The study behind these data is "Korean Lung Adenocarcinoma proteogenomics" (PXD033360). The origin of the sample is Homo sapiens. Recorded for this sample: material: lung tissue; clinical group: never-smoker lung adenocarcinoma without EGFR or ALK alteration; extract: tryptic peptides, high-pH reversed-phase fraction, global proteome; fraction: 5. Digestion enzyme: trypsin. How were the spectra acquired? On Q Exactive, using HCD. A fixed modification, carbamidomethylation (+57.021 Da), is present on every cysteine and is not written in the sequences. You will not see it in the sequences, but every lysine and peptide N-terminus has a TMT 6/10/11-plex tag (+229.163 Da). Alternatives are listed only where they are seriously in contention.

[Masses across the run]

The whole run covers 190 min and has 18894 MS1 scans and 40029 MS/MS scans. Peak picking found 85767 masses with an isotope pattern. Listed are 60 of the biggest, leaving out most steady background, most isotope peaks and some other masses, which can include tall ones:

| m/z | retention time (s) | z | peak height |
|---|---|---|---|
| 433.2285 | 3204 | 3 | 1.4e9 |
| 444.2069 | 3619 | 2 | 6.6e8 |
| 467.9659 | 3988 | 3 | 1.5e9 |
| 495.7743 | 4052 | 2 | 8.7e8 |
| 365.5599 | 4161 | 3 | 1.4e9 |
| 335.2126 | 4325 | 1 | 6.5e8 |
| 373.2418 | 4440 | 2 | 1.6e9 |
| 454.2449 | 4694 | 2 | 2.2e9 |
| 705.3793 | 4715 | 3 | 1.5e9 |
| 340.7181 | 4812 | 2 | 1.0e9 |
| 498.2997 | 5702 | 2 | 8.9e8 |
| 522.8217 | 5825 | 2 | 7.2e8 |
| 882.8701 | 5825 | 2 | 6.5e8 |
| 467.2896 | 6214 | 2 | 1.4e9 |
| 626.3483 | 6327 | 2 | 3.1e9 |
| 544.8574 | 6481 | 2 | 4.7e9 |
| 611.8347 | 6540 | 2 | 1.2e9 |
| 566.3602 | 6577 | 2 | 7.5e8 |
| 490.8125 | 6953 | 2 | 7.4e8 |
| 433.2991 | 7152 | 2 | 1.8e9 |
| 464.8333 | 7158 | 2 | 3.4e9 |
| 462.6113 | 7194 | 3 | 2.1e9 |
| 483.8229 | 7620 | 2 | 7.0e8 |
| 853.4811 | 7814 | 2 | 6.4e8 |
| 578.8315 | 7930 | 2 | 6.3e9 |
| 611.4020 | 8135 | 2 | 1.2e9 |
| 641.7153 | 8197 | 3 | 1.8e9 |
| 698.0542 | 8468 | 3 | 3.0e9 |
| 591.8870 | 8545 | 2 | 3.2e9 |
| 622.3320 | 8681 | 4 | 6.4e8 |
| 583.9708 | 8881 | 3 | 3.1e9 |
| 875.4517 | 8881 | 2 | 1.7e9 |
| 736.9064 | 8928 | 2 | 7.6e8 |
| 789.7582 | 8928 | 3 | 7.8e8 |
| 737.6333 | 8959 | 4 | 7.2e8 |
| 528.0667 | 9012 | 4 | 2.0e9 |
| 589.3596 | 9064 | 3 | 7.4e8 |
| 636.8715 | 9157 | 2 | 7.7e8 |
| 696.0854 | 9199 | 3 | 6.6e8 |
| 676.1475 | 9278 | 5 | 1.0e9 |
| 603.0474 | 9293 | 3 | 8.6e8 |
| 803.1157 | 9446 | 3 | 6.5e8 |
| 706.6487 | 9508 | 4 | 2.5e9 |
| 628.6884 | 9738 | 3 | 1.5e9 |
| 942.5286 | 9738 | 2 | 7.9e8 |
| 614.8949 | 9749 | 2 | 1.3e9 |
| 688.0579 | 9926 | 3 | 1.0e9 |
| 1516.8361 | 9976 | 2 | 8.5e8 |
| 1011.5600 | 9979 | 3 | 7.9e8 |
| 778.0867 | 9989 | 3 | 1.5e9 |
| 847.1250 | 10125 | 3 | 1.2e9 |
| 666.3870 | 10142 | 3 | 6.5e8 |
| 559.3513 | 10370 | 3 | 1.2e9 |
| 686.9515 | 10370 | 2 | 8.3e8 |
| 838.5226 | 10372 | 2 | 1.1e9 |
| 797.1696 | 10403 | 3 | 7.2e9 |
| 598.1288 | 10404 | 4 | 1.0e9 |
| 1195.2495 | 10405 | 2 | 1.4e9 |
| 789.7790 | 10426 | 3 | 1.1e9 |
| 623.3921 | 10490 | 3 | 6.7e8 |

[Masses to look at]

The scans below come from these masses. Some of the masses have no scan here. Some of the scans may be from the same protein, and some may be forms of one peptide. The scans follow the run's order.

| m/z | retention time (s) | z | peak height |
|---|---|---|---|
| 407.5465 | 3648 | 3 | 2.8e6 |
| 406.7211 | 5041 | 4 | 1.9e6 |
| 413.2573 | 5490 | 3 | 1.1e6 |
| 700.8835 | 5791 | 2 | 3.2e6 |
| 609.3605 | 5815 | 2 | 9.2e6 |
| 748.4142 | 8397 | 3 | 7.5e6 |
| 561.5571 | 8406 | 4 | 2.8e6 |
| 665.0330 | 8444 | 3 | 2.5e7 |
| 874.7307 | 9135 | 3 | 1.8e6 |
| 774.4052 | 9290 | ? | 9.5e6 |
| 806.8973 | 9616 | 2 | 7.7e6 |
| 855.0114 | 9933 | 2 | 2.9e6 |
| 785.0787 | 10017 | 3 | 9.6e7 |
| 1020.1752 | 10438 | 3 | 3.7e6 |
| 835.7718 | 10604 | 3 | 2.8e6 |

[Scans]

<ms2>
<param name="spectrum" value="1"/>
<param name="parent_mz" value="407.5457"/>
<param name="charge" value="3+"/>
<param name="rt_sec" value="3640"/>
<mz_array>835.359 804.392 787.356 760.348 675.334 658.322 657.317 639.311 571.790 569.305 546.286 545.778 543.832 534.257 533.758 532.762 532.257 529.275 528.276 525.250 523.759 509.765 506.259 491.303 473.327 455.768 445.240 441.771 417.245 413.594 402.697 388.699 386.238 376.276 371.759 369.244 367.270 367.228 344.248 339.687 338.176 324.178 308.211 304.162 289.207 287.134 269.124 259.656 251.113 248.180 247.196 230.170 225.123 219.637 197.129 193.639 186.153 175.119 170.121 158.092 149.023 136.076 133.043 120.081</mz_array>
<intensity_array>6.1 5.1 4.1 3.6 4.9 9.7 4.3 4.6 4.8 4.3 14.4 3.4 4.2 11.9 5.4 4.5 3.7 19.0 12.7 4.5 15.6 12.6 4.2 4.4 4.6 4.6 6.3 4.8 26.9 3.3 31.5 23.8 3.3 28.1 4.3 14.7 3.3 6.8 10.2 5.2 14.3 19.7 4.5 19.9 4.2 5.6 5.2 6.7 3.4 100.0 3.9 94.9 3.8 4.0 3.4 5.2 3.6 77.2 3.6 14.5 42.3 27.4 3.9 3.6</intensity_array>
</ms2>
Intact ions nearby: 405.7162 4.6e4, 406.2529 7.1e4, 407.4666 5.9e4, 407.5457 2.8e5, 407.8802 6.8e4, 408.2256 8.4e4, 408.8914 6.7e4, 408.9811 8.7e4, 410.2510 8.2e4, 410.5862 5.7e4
Peak assignments: 175.119 y(1) +R, 304.162 y(2) +E, 417.245 y(3) +L, 546.286 y(4) +E, 835.359 y(6) +CE, 193.639 b(1)++ +R, 338.176 b(3)++ +CE, 804.392 b(4) +E, 402.697 b(4)++, 523.759 b(6)++ +LE, 158.092 y(1)-NH3, 287.134 y(2)-NH3, 528.276 y(4)-H2O, 657.317 y(5)-H2O, 529.275 b(2)-NH3, 658.322 b(3)-NH3, 787.356 b(4)-NH3, 133.043 C(cam) immonium, 230.170 tag ion
Match: RCEELER (99%)
From: BLOC-1-related complex subunit 6 (BORCS6, Q96GS4) (or a close relative)

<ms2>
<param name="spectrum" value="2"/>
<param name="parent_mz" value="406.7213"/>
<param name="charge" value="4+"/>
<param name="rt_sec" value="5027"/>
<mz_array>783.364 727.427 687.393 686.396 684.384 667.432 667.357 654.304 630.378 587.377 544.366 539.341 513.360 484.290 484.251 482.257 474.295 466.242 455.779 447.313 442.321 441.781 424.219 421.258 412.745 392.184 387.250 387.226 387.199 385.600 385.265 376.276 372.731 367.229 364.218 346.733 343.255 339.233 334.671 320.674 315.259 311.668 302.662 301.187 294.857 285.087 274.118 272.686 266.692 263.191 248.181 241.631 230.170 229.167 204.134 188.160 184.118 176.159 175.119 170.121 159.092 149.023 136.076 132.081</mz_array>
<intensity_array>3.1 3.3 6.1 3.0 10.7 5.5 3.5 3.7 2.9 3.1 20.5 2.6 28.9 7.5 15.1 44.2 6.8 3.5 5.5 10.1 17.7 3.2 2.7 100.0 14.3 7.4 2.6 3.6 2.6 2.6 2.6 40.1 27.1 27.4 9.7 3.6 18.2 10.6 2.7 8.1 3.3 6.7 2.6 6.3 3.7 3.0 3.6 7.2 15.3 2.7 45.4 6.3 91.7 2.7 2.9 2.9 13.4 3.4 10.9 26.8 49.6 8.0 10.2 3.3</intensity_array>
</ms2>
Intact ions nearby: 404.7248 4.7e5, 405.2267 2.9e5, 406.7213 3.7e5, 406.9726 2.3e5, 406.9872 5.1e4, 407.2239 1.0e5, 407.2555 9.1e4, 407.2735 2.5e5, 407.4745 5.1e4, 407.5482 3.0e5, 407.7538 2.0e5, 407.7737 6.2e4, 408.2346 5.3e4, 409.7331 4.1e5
Peak assignments: 376.276 y(1) +K, 266.692 y(2)++ +R, 372.731 y(4)++ +PD, 421.258 y(5)++ +P, 367.229 b(1) +H, 184.118 b(1)++, 482.257 b(2) +D, 241.631 b(2)++, 334.671 b(3)++ +W, 783.364 b(4) +D, 392.184 b(4)++, 630.378 y(3)-NH3, 727.427 y(4)-NH3, 364.218 y(4)-NH3++, 412.745 y(5)-NH3++, 339.233 a(1), 466.242 int(PPDR), 159.092 W immonium, 230.170 tag ion
Match: HDWDPPDRK (99%)
From: Sorbin and SH3 domain-containing protein 2 (SORBS2, O94875)

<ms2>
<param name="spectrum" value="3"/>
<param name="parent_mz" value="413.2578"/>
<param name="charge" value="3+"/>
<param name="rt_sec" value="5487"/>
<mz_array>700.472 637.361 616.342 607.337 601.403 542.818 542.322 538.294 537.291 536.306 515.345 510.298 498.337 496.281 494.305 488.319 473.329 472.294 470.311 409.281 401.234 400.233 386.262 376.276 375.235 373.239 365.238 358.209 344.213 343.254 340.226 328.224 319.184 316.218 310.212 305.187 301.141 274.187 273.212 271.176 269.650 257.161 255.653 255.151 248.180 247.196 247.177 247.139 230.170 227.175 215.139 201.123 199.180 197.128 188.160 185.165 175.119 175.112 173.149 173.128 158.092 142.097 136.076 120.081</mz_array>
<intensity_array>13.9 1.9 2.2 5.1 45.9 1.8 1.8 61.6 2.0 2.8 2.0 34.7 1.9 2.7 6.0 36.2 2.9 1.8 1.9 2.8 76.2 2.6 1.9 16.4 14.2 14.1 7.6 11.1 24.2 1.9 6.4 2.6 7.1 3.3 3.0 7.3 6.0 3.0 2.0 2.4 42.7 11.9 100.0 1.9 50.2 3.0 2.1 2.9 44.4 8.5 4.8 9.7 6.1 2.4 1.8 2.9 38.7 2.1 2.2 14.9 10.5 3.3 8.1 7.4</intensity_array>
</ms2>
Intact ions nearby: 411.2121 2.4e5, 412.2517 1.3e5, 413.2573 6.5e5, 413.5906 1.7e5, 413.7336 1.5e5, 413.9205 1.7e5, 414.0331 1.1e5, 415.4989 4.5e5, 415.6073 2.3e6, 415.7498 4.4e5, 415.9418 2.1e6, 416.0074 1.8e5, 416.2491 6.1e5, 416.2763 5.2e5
Peak assignments: 175.119 y(1) +R, 274.187 y(2) +V, 375.235 y(3) +T, 488.319 y(4) +L, 601.403 y(5) +L, 700.472 y(6) +V, 344.213 b(1) +N, 401.234 b(2) +G, 538.294 b(3) +H, 269.650 b(3)++, 637.361 b(4) +V, 319.184 b(4)++, 158.092 y(1)-NH3, 257.161 y(2)-NH3, 358.209 y(3)-NH3, 470.311 y(4)-H2O, 316.218 a(1), 373.239 a(2), 510.298 a(3), 173.128 int(TV-CO), 197.128 int(LT-H2O), 199.180 int(LL-CO), 201.123 int(TV), 215.139 int(LT), 227.175 int(LL), 310.212 int(LLT-H2O), 328.224 int(LLT), 230.170 tag ion
Match: NGHVLLTVR (99%)
From: Membrane-associated guanylate kinase, WW and PDZ domain-containing protein 3 (MAGI3, Q5TCQ9)

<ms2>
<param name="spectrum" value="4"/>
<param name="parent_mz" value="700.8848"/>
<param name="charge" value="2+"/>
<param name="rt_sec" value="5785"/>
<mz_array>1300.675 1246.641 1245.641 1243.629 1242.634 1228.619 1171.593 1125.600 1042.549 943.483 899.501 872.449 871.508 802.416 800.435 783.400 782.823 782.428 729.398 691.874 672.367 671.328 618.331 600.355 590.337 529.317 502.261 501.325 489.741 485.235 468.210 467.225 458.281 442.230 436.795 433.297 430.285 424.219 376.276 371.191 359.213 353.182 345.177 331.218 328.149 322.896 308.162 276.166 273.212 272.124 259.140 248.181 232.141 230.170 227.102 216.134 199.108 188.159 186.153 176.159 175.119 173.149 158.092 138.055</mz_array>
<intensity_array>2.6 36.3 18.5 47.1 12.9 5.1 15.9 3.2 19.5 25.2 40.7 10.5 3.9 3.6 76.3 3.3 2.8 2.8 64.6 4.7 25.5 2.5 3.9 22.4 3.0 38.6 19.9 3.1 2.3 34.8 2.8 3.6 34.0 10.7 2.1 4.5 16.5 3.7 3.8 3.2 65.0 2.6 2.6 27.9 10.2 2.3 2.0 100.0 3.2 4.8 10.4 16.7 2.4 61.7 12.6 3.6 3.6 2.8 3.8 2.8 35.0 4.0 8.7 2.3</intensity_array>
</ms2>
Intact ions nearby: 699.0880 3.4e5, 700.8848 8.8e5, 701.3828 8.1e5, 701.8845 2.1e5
Peak assignments: 175.119 y(1) +R, 276.166 y(2) +T, 502.261 y(4) +PE, 672.367 y(6) +AV, 872.449 y(8) +AE, 943.483 y(9) +A, 1042.549 y(10) +V, 359.213 b(1) +E, 458.281 b(2) +V, 529.317 b(3) +A, 600.355 b(4) +A, 729.398 b(5) +E, 800.435 b(6) +A, 899.501 b(7) +V, 1125.600 b(9) +PE, 158.092 y(1)-NH3, 259.140 y(2)-NH3, 485.235 y(4)-NH3, 783.400 y(7)-H2O, 782.428 b(6)-H2O, 331.218 a(1), 430.285 a(2), 501.325 a(3), 871.508 a(7), 691.874 precursor-H2O++, 199.108 int(PE-CO), 227.102 int(PE), 272.124 int(AAE), 328.149 int(PET), 371.191 int(VAAE), 230.170 tag ion
Match: EVAAEAVPETR (99%)
From: KN motif and ankyrin repeat domain-containing protein 3 (KANK3, Q6NY19)

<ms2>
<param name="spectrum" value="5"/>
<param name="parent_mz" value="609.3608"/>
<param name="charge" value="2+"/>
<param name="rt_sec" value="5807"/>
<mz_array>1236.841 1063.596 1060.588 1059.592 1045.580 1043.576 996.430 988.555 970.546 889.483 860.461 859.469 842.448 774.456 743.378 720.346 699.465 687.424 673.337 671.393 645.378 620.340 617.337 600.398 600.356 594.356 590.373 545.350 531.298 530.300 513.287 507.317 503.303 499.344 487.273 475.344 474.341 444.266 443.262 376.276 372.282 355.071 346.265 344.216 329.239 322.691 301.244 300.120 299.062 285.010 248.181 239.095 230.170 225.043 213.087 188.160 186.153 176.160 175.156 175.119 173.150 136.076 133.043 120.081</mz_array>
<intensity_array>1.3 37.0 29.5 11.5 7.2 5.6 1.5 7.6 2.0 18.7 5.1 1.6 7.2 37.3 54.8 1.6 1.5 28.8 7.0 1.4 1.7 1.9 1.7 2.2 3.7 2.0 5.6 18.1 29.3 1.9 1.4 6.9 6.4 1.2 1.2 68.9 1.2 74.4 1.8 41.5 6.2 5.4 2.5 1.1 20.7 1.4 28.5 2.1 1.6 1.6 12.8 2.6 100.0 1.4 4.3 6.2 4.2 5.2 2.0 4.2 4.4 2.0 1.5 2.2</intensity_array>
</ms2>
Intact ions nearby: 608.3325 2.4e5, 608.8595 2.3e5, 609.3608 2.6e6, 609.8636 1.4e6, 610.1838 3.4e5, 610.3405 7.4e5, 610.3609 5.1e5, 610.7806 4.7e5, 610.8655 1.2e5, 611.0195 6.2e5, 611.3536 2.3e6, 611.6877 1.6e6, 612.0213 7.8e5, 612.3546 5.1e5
Peak assignments: 376.276 y(1) +K, 475.344 y(2) +V, 590.373 y(3) +D, 687.424 y(4) +P, 344.216 y(4)++, 774.456 y(5) +S, 889.483 y(6) +D, 329.239 b(1) +V, 444.266 b(2) +D, 531.298 b(3) +S, 743.378 b(5) +PD, 842.448 b(6) +V, 513.287 b(3)-H2O, 301.244 a(1), 503.303 a(3), 600.356 precursor-H2O++, 213.087 int(PD), 300.120 int(DSP), 230.170 tag ion
Match: VDSPDVK (99%)
From: Hepatoma-derived growth factor-related protein 2 (HDGFL2, Q7Z4V5)

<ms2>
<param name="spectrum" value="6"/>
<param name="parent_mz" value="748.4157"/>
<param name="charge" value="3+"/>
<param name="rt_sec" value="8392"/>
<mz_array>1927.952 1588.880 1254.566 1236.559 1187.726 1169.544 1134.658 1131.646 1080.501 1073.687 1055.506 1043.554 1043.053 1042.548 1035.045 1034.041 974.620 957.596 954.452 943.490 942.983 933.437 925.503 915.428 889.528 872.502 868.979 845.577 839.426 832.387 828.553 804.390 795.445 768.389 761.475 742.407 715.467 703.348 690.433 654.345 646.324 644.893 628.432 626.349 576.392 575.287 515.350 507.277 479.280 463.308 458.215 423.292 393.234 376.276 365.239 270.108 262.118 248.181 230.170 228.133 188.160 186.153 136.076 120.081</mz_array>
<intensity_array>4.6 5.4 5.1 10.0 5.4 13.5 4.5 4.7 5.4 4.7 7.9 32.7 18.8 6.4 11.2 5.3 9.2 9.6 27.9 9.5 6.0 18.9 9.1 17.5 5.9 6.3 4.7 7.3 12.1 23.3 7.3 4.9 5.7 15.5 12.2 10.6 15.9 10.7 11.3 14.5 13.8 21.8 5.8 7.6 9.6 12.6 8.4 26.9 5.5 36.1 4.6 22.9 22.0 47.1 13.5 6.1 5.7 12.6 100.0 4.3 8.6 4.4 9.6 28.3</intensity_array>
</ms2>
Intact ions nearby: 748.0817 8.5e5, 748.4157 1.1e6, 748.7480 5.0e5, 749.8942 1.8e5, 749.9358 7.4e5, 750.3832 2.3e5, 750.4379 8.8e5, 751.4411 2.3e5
Peak assignments: 376.276 y(1) +K, 845.577 y(5), 423.292 y(5)++, 974.620 y(6) +E, 1073.687 y(7) +V, 1187.726 y(8) +N, 644.893 y(9)++ +T, 1588.880 y(12) +NAD, 925.503 y(14)++ +NF, 393.234 b(1) +Y, 507.277 b(2) +N, 654.345 b(3) +F, 768.389 b(4) +N, 839.426 b(5) +A, 954.452 b(6) +D, 1055.506 b(7) +T, 1169.544 b(8) +N, 515.350 y(2)-NH3, 628.432 y(3)-NH3, 715.467 y(4)-NH3, 828.553 y(5)-NH3, 957.596 y(6)-NH3, 365.239 a(1), 479.280 a(2), 626.349 a(3), 742.407 precursor-NH3+++, 262.118 int(NF), 120.081 F immonium, 136.076 Y immonium, 230.170 tag ion
Match: YNFNADTNVELSLRK isolated at M+1 (99%)
From: Sorbin and SH3 domain-containing protein 2 (SORBS2, O94875)

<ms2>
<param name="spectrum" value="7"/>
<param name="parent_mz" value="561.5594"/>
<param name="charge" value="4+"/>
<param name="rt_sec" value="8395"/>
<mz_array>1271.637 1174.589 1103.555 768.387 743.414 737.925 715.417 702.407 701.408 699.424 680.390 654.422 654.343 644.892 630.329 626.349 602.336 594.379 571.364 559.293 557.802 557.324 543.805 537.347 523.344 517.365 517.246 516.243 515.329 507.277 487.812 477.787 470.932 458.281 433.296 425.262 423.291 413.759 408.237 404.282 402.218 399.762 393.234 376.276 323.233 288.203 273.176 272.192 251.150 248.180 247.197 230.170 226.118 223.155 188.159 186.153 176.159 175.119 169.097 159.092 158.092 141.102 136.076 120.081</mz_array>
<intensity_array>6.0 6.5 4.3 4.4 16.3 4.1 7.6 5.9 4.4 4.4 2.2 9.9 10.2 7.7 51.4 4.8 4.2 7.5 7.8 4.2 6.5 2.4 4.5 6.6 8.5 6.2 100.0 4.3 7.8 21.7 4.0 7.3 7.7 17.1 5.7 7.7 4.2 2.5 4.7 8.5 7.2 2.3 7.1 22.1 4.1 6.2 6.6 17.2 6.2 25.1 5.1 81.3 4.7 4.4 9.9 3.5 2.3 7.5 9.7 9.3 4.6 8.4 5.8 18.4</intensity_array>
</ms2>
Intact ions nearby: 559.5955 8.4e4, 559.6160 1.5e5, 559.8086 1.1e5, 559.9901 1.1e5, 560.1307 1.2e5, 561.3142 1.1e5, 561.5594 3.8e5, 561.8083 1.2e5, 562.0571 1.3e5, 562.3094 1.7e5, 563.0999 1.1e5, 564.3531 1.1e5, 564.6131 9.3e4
Peak assignments: 376.276 y(1) +K, 323.233 y(3)++ +LR, 423.291 y(5)++ +LS, 487.812 y(6)++ +E, 537.347 y(7)++ +V, 644.892 y(9)++ +TN, 702.407 y(10)++ +D, 737.925 y(11)++ +A, 393.234 b(1) +Y, 507.277 b(2) +N, 654.343 b(3) +F, 768.387 b(4) +N, 626.349 a(3), 120.081 F immonium, 136.076 Y immonium, 230.170 tag ion
Match: YNFNADTNVELSLRK isolated at M+1 (98%)
From: Sorbin and SH3 domain-containing protein 2 (SORBS2, O94875)

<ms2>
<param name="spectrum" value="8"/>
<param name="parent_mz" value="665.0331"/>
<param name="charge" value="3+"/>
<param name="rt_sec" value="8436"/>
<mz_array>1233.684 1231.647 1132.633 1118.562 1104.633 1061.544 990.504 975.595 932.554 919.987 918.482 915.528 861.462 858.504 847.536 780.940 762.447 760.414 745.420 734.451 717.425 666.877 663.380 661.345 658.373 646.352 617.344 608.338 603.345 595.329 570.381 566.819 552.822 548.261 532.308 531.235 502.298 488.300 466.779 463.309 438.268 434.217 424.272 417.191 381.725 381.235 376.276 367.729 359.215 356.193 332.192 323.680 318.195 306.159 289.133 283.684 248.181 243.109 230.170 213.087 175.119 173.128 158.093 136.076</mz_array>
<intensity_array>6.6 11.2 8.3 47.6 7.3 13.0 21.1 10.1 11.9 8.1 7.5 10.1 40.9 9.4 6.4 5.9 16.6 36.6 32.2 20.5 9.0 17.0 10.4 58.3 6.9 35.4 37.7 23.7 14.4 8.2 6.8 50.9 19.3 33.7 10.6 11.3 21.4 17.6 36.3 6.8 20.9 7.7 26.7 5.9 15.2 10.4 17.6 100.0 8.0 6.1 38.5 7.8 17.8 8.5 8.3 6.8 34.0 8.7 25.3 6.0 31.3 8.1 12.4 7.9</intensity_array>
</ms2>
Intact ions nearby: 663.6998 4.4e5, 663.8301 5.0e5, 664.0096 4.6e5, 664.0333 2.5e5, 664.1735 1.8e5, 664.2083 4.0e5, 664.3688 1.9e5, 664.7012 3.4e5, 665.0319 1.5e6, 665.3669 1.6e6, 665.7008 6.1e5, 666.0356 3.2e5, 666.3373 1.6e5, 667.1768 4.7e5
Peak assignments: 175.119 y(1) +R, 306.159 y(2) +M, 434.217 y(3) +Q, 548.261 y(4) +N, 661.345 y(5) +L, 760.414 y(6) +V, 861.462 y(7) +T, 990.504 y(8) +E, 1061.544 y(9) +A, 1118.562 y(10) +G, 1231.647 y(11) +L, 663.380 b(3) +RYN, 332.192 b(3)++, 762.447 b(4) +V, 381.725 b(4)++, 438.268 b(5)++ +L, 932.554 b(6) +G, 466.779 b(6)++, 502.298 b(7)++ +A, 1132.633 b(8) +E, 566.819 b(8)++, 1233.684 b(9) +T, 617.344 b(9)++, 666.877 b(10)++ +V, 158.093 y(1)-NH3, 289.133 y(2)-NH3, 417.191 y(3)-NH3, 531.235 y(4)-NH3, 532.308 b(2)-NH3, 646.352 b(3)-NH3, 323.680 b(3)-NH3++, 745.420 b(4)-NH3, 858.504 b(5)-NH3, 915.528 b(6)-NH3, 608.338 b(9)-H2O++, 734.451 a(4), 1104.633 a(8), 243.109 int(NQ), 356.193 int(LNQ), 136.076 Y immonium, 230.170 tag ion
Match: RYNVLGAETVLNQMR (99%)
From: Heterogeneous nuclear ribonucleoprotein U-like protein 2 (HNRNPUL2, Q1KMD3)

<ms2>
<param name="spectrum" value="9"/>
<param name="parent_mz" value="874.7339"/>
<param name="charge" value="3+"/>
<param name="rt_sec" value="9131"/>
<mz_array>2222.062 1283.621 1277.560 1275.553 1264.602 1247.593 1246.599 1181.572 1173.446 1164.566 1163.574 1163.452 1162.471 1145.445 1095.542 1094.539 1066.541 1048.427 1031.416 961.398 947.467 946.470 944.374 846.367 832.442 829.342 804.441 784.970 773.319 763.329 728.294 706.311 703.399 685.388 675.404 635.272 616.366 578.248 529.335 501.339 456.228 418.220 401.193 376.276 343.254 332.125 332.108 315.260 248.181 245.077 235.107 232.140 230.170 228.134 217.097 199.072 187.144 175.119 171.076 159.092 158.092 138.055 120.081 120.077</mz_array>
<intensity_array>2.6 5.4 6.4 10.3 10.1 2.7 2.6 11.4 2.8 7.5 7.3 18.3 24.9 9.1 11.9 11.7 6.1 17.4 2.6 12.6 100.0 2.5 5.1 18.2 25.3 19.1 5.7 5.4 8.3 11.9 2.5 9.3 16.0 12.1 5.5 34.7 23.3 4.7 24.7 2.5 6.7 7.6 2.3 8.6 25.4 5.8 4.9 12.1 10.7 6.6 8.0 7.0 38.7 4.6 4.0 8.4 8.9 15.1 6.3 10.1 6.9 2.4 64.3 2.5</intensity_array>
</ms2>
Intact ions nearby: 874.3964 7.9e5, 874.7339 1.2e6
Peak assignments: 175.119 y(1) +R, 232.140 y(2) +G, 418.220 y(3) +W, 578.248 y(4) +C, 635.272 y(5) +G, 706.311 y(6) +A, 763.329 y(7) +G, 343.254 b(1) +L, 529.335 b(2) +W, 616.366 b(3) +S, 703.399 b(4) +S, 832.442 b(5) +E, 947.467 b(6) +D, 1094.539 b(7) +F, 1181.572 b(8) +S, 158.092 y(1)-NH3, 401.193 y(3)-NH3, 846.367 y(8)-CH4SO, 961.398 y(9)-CH4SO, 1048.427 y(10)-CH4SO, 1162.471 y(11)-CH4SO, 1275.553 y(12)-CH4SO, 829.342 y(15)-NH3++, 685.388 b(4)-H2O, 1264.602 b(9)-H2O, 315.260 a(1), 501.339 a(2), 675.404 a(4), 804.441 a(5), 1066.541 a(7), 217.097 int(FS-H2O), 228.134 int(LN), 235.107 int(FS), 245.077 int(ED), 332.108 int(SED), 120.081 F immonium, 159.092 W immonium, 230.170 tag ion, 1095.542 b(7) M+1
Match: LWSSEDFSTLNSDM[Oxidation]GAGCWGR isolated at M+1 (90%)
From: Galactocerebrosidase (GALC, P54803)

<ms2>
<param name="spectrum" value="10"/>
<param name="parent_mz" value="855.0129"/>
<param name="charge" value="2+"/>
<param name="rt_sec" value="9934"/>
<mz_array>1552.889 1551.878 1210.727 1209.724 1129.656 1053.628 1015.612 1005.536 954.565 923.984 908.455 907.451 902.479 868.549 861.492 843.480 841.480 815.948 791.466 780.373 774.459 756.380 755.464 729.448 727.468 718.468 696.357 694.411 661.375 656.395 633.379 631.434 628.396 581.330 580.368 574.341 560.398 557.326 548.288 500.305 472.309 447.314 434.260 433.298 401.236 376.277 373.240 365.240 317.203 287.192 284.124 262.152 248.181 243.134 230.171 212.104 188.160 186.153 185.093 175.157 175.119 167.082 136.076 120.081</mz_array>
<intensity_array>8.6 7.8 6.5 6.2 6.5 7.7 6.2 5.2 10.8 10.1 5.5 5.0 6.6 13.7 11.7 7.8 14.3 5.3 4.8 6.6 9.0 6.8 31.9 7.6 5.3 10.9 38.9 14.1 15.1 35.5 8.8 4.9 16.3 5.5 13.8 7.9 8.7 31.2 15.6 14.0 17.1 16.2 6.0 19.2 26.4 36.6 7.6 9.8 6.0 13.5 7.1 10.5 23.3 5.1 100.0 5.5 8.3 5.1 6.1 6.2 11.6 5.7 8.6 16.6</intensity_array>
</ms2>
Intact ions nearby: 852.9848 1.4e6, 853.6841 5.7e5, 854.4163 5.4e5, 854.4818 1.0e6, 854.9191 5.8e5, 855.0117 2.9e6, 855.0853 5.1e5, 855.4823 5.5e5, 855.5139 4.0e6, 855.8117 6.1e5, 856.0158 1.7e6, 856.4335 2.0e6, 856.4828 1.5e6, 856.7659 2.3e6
Peak assignments: 376.277 y(1) +K, 433.298 y(2) +G, 580.368 y(3) +F, 694.411 y(4) +N, 841.480 y(5) +F, 954.565 y(6) +L, 1053.628 y(7) +V, 1209.724 y(9) +GV, 287.192 b(1) +G, 401.236 b(2) +N, 500.305 b(3) +V, 557.326 b(4) +G, 656.395 b(5) +V, 755.464 b(6) +V, 868.549 b(7) +L, 1015.612 b(8) +F, 1129.656 b(9) +N, 373.240 a(2), 472.309 a(3), 628.396 a(5), 727.468 a(6), 120.081 F immonium, 230.171 tag ion, 1210.727 y(9) M+1
Match: GNVGVVLFNFGK (99%)
From: Deoxyuridine 5'-triphosphate nucleotidohydrolase, mitochondrial (DUT, P33316)

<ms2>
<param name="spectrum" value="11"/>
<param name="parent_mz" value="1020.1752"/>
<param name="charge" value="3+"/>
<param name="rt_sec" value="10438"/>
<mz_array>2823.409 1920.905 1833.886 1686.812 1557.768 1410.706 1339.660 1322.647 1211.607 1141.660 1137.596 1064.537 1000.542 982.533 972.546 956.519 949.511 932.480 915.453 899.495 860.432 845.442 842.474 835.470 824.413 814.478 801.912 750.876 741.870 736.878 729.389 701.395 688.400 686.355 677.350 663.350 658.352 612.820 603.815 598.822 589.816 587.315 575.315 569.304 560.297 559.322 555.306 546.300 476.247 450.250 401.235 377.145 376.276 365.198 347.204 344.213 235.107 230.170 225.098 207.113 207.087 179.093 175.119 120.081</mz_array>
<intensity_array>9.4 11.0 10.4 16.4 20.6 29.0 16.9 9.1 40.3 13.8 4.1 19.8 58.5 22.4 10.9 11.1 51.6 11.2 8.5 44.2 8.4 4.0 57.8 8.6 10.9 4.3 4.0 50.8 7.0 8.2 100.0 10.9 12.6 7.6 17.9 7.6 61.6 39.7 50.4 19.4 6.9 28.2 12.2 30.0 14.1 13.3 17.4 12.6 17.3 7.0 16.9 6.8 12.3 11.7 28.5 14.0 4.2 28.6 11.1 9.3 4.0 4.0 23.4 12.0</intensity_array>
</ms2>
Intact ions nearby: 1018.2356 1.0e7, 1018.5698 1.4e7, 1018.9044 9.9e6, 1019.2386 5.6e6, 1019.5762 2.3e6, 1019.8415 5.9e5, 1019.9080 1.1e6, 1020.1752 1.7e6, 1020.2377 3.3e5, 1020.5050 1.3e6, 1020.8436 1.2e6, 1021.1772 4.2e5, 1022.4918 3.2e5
Peak assignments: 175.119 y(1) +R, 347.204 y(3) +AT, 476.247 y(4) +E, 575.315 y(5) +V, 688.400 y(6) +L, 835.470 y(7) +F, 949.511 y(8) +N, 1064.537 y(9) +D, 1211.607 y(10) +F, 1339.660 y(11) +Q, 1410.706 y(12) +A, 1557.768 y(13) +F, 1686.812 y(14) +E, 1833.886 y(15) +F, 1920.905 y(16) +S, 344.213 b(1) +N, 401.235 b(2) +G, 587.315 b(3) +W, 658.352 b(4) +A, 729.389 b(5) +A, 842.474 b(6) +I, 899.495 b(7) +G, 1000.542 b(8) +T, 1137.596 b(9) +H, 569.304 b(9)++, 612.820 b(10)++ +S, 686.355 b(11)++ +F, 750.876 b(12)++ +E, 824.413 b(13)++ +F, 932.480 y(8)-NH3, 1322.647 y(11)-NH3, 982.533 b(8)-H2O, 560.297 b(9)-H2O++, 603.815 b(10)-H2O++, 677.350 b(11)-H2O++, 741.870 b(12)-H2O++, 915.453 b(15)-NH3++, 559.322 a(3), 701.395 a(5), 814.478 a(6), 972.546 a(8), 207.087 int(HS-H2O), 207.113 int(SF-CO), 225.098 int(HS), 235.107 int(SF), 377.145 int(FDN), 120.081 F immonium, 230.170 tag ion
Match: NGWAAIGTHSFEFAQFDNFLVEATR isolated at M+1 (99%)
From: Galactocerebrosidase (GALC, P54803)

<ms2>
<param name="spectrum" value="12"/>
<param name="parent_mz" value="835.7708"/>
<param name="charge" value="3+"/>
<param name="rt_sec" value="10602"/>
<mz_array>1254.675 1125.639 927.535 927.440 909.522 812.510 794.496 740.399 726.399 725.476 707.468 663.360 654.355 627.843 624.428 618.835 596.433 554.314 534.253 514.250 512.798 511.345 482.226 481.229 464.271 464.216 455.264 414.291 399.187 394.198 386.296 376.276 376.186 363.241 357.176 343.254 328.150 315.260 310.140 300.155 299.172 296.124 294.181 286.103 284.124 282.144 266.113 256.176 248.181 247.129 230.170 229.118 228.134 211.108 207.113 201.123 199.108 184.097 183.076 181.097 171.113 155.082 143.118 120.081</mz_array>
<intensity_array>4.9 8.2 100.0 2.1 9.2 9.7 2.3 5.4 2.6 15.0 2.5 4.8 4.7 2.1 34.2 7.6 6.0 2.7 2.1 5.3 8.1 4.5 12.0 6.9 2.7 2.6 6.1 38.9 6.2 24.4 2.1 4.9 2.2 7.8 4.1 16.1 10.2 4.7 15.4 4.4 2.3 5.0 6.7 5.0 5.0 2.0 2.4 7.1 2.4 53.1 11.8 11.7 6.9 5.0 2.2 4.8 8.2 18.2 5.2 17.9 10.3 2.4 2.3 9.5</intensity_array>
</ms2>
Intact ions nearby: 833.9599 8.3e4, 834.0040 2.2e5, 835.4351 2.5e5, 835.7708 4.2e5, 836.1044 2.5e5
Peak assignments: no ion series assigned
Match: unassigned

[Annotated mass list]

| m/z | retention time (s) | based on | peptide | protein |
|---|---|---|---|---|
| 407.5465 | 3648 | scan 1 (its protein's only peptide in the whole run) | RCEELER | BORCS6 (or a close relative) (rests on one peptide) |
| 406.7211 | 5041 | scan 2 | HDWDPPDRK | SORBS2 |
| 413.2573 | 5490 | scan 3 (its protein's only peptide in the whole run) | NGHVLLTVR | MAGI3 (rests on one peptide) |
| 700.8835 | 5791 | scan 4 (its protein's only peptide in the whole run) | EVAAEAVPETR | KANK3 (rests on one peptide) |
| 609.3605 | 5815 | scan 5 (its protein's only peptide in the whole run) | VDSPDVK | HDGFL2 (rests on one peptide) |
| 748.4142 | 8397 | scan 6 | YNFNADTNVELSLRK isolated at M+1 | SORBS2 |
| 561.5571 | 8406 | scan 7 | YNFNADTNVELSLRK isolated at M+1 | SORBS2 |
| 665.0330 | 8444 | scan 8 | RYNVLGAETVLNQMR | HNRNPUL2 |
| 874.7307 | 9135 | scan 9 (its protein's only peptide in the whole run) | LWSSEDFSTLNSDM[Oxidation]GAGCWGR isolated at M+1 | GALC (rests on one peptide) |
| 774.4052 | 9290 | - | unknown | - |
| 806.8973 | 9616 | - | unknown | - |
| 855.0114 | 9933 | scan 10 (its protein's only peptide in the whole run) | GNVGVVLFNFGK | DUT (rests on one peptide) |
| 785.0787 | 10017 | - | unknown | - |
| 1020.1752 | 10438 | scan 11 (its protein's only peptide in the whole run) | NGWAAIGTHSFEFAQFDNFLVEATR isolated at M+1 | GALC (rests on one peptide) |
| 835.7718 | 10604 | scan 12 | unknown | - |

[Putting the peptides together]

- Scans 2, 6 and 7: 2 peptides of Sorbin and SH3 domain-containing protein 2 (SORBS2, O94875). These scans cover residues 191-199 and 947-961 of its 1100 residues.
- Scans 9 and 11: 2 peptides of Galactocerebrosidase (GALC, P54803). These scans cover residues 270-290 and 661-685 of its 685 residues.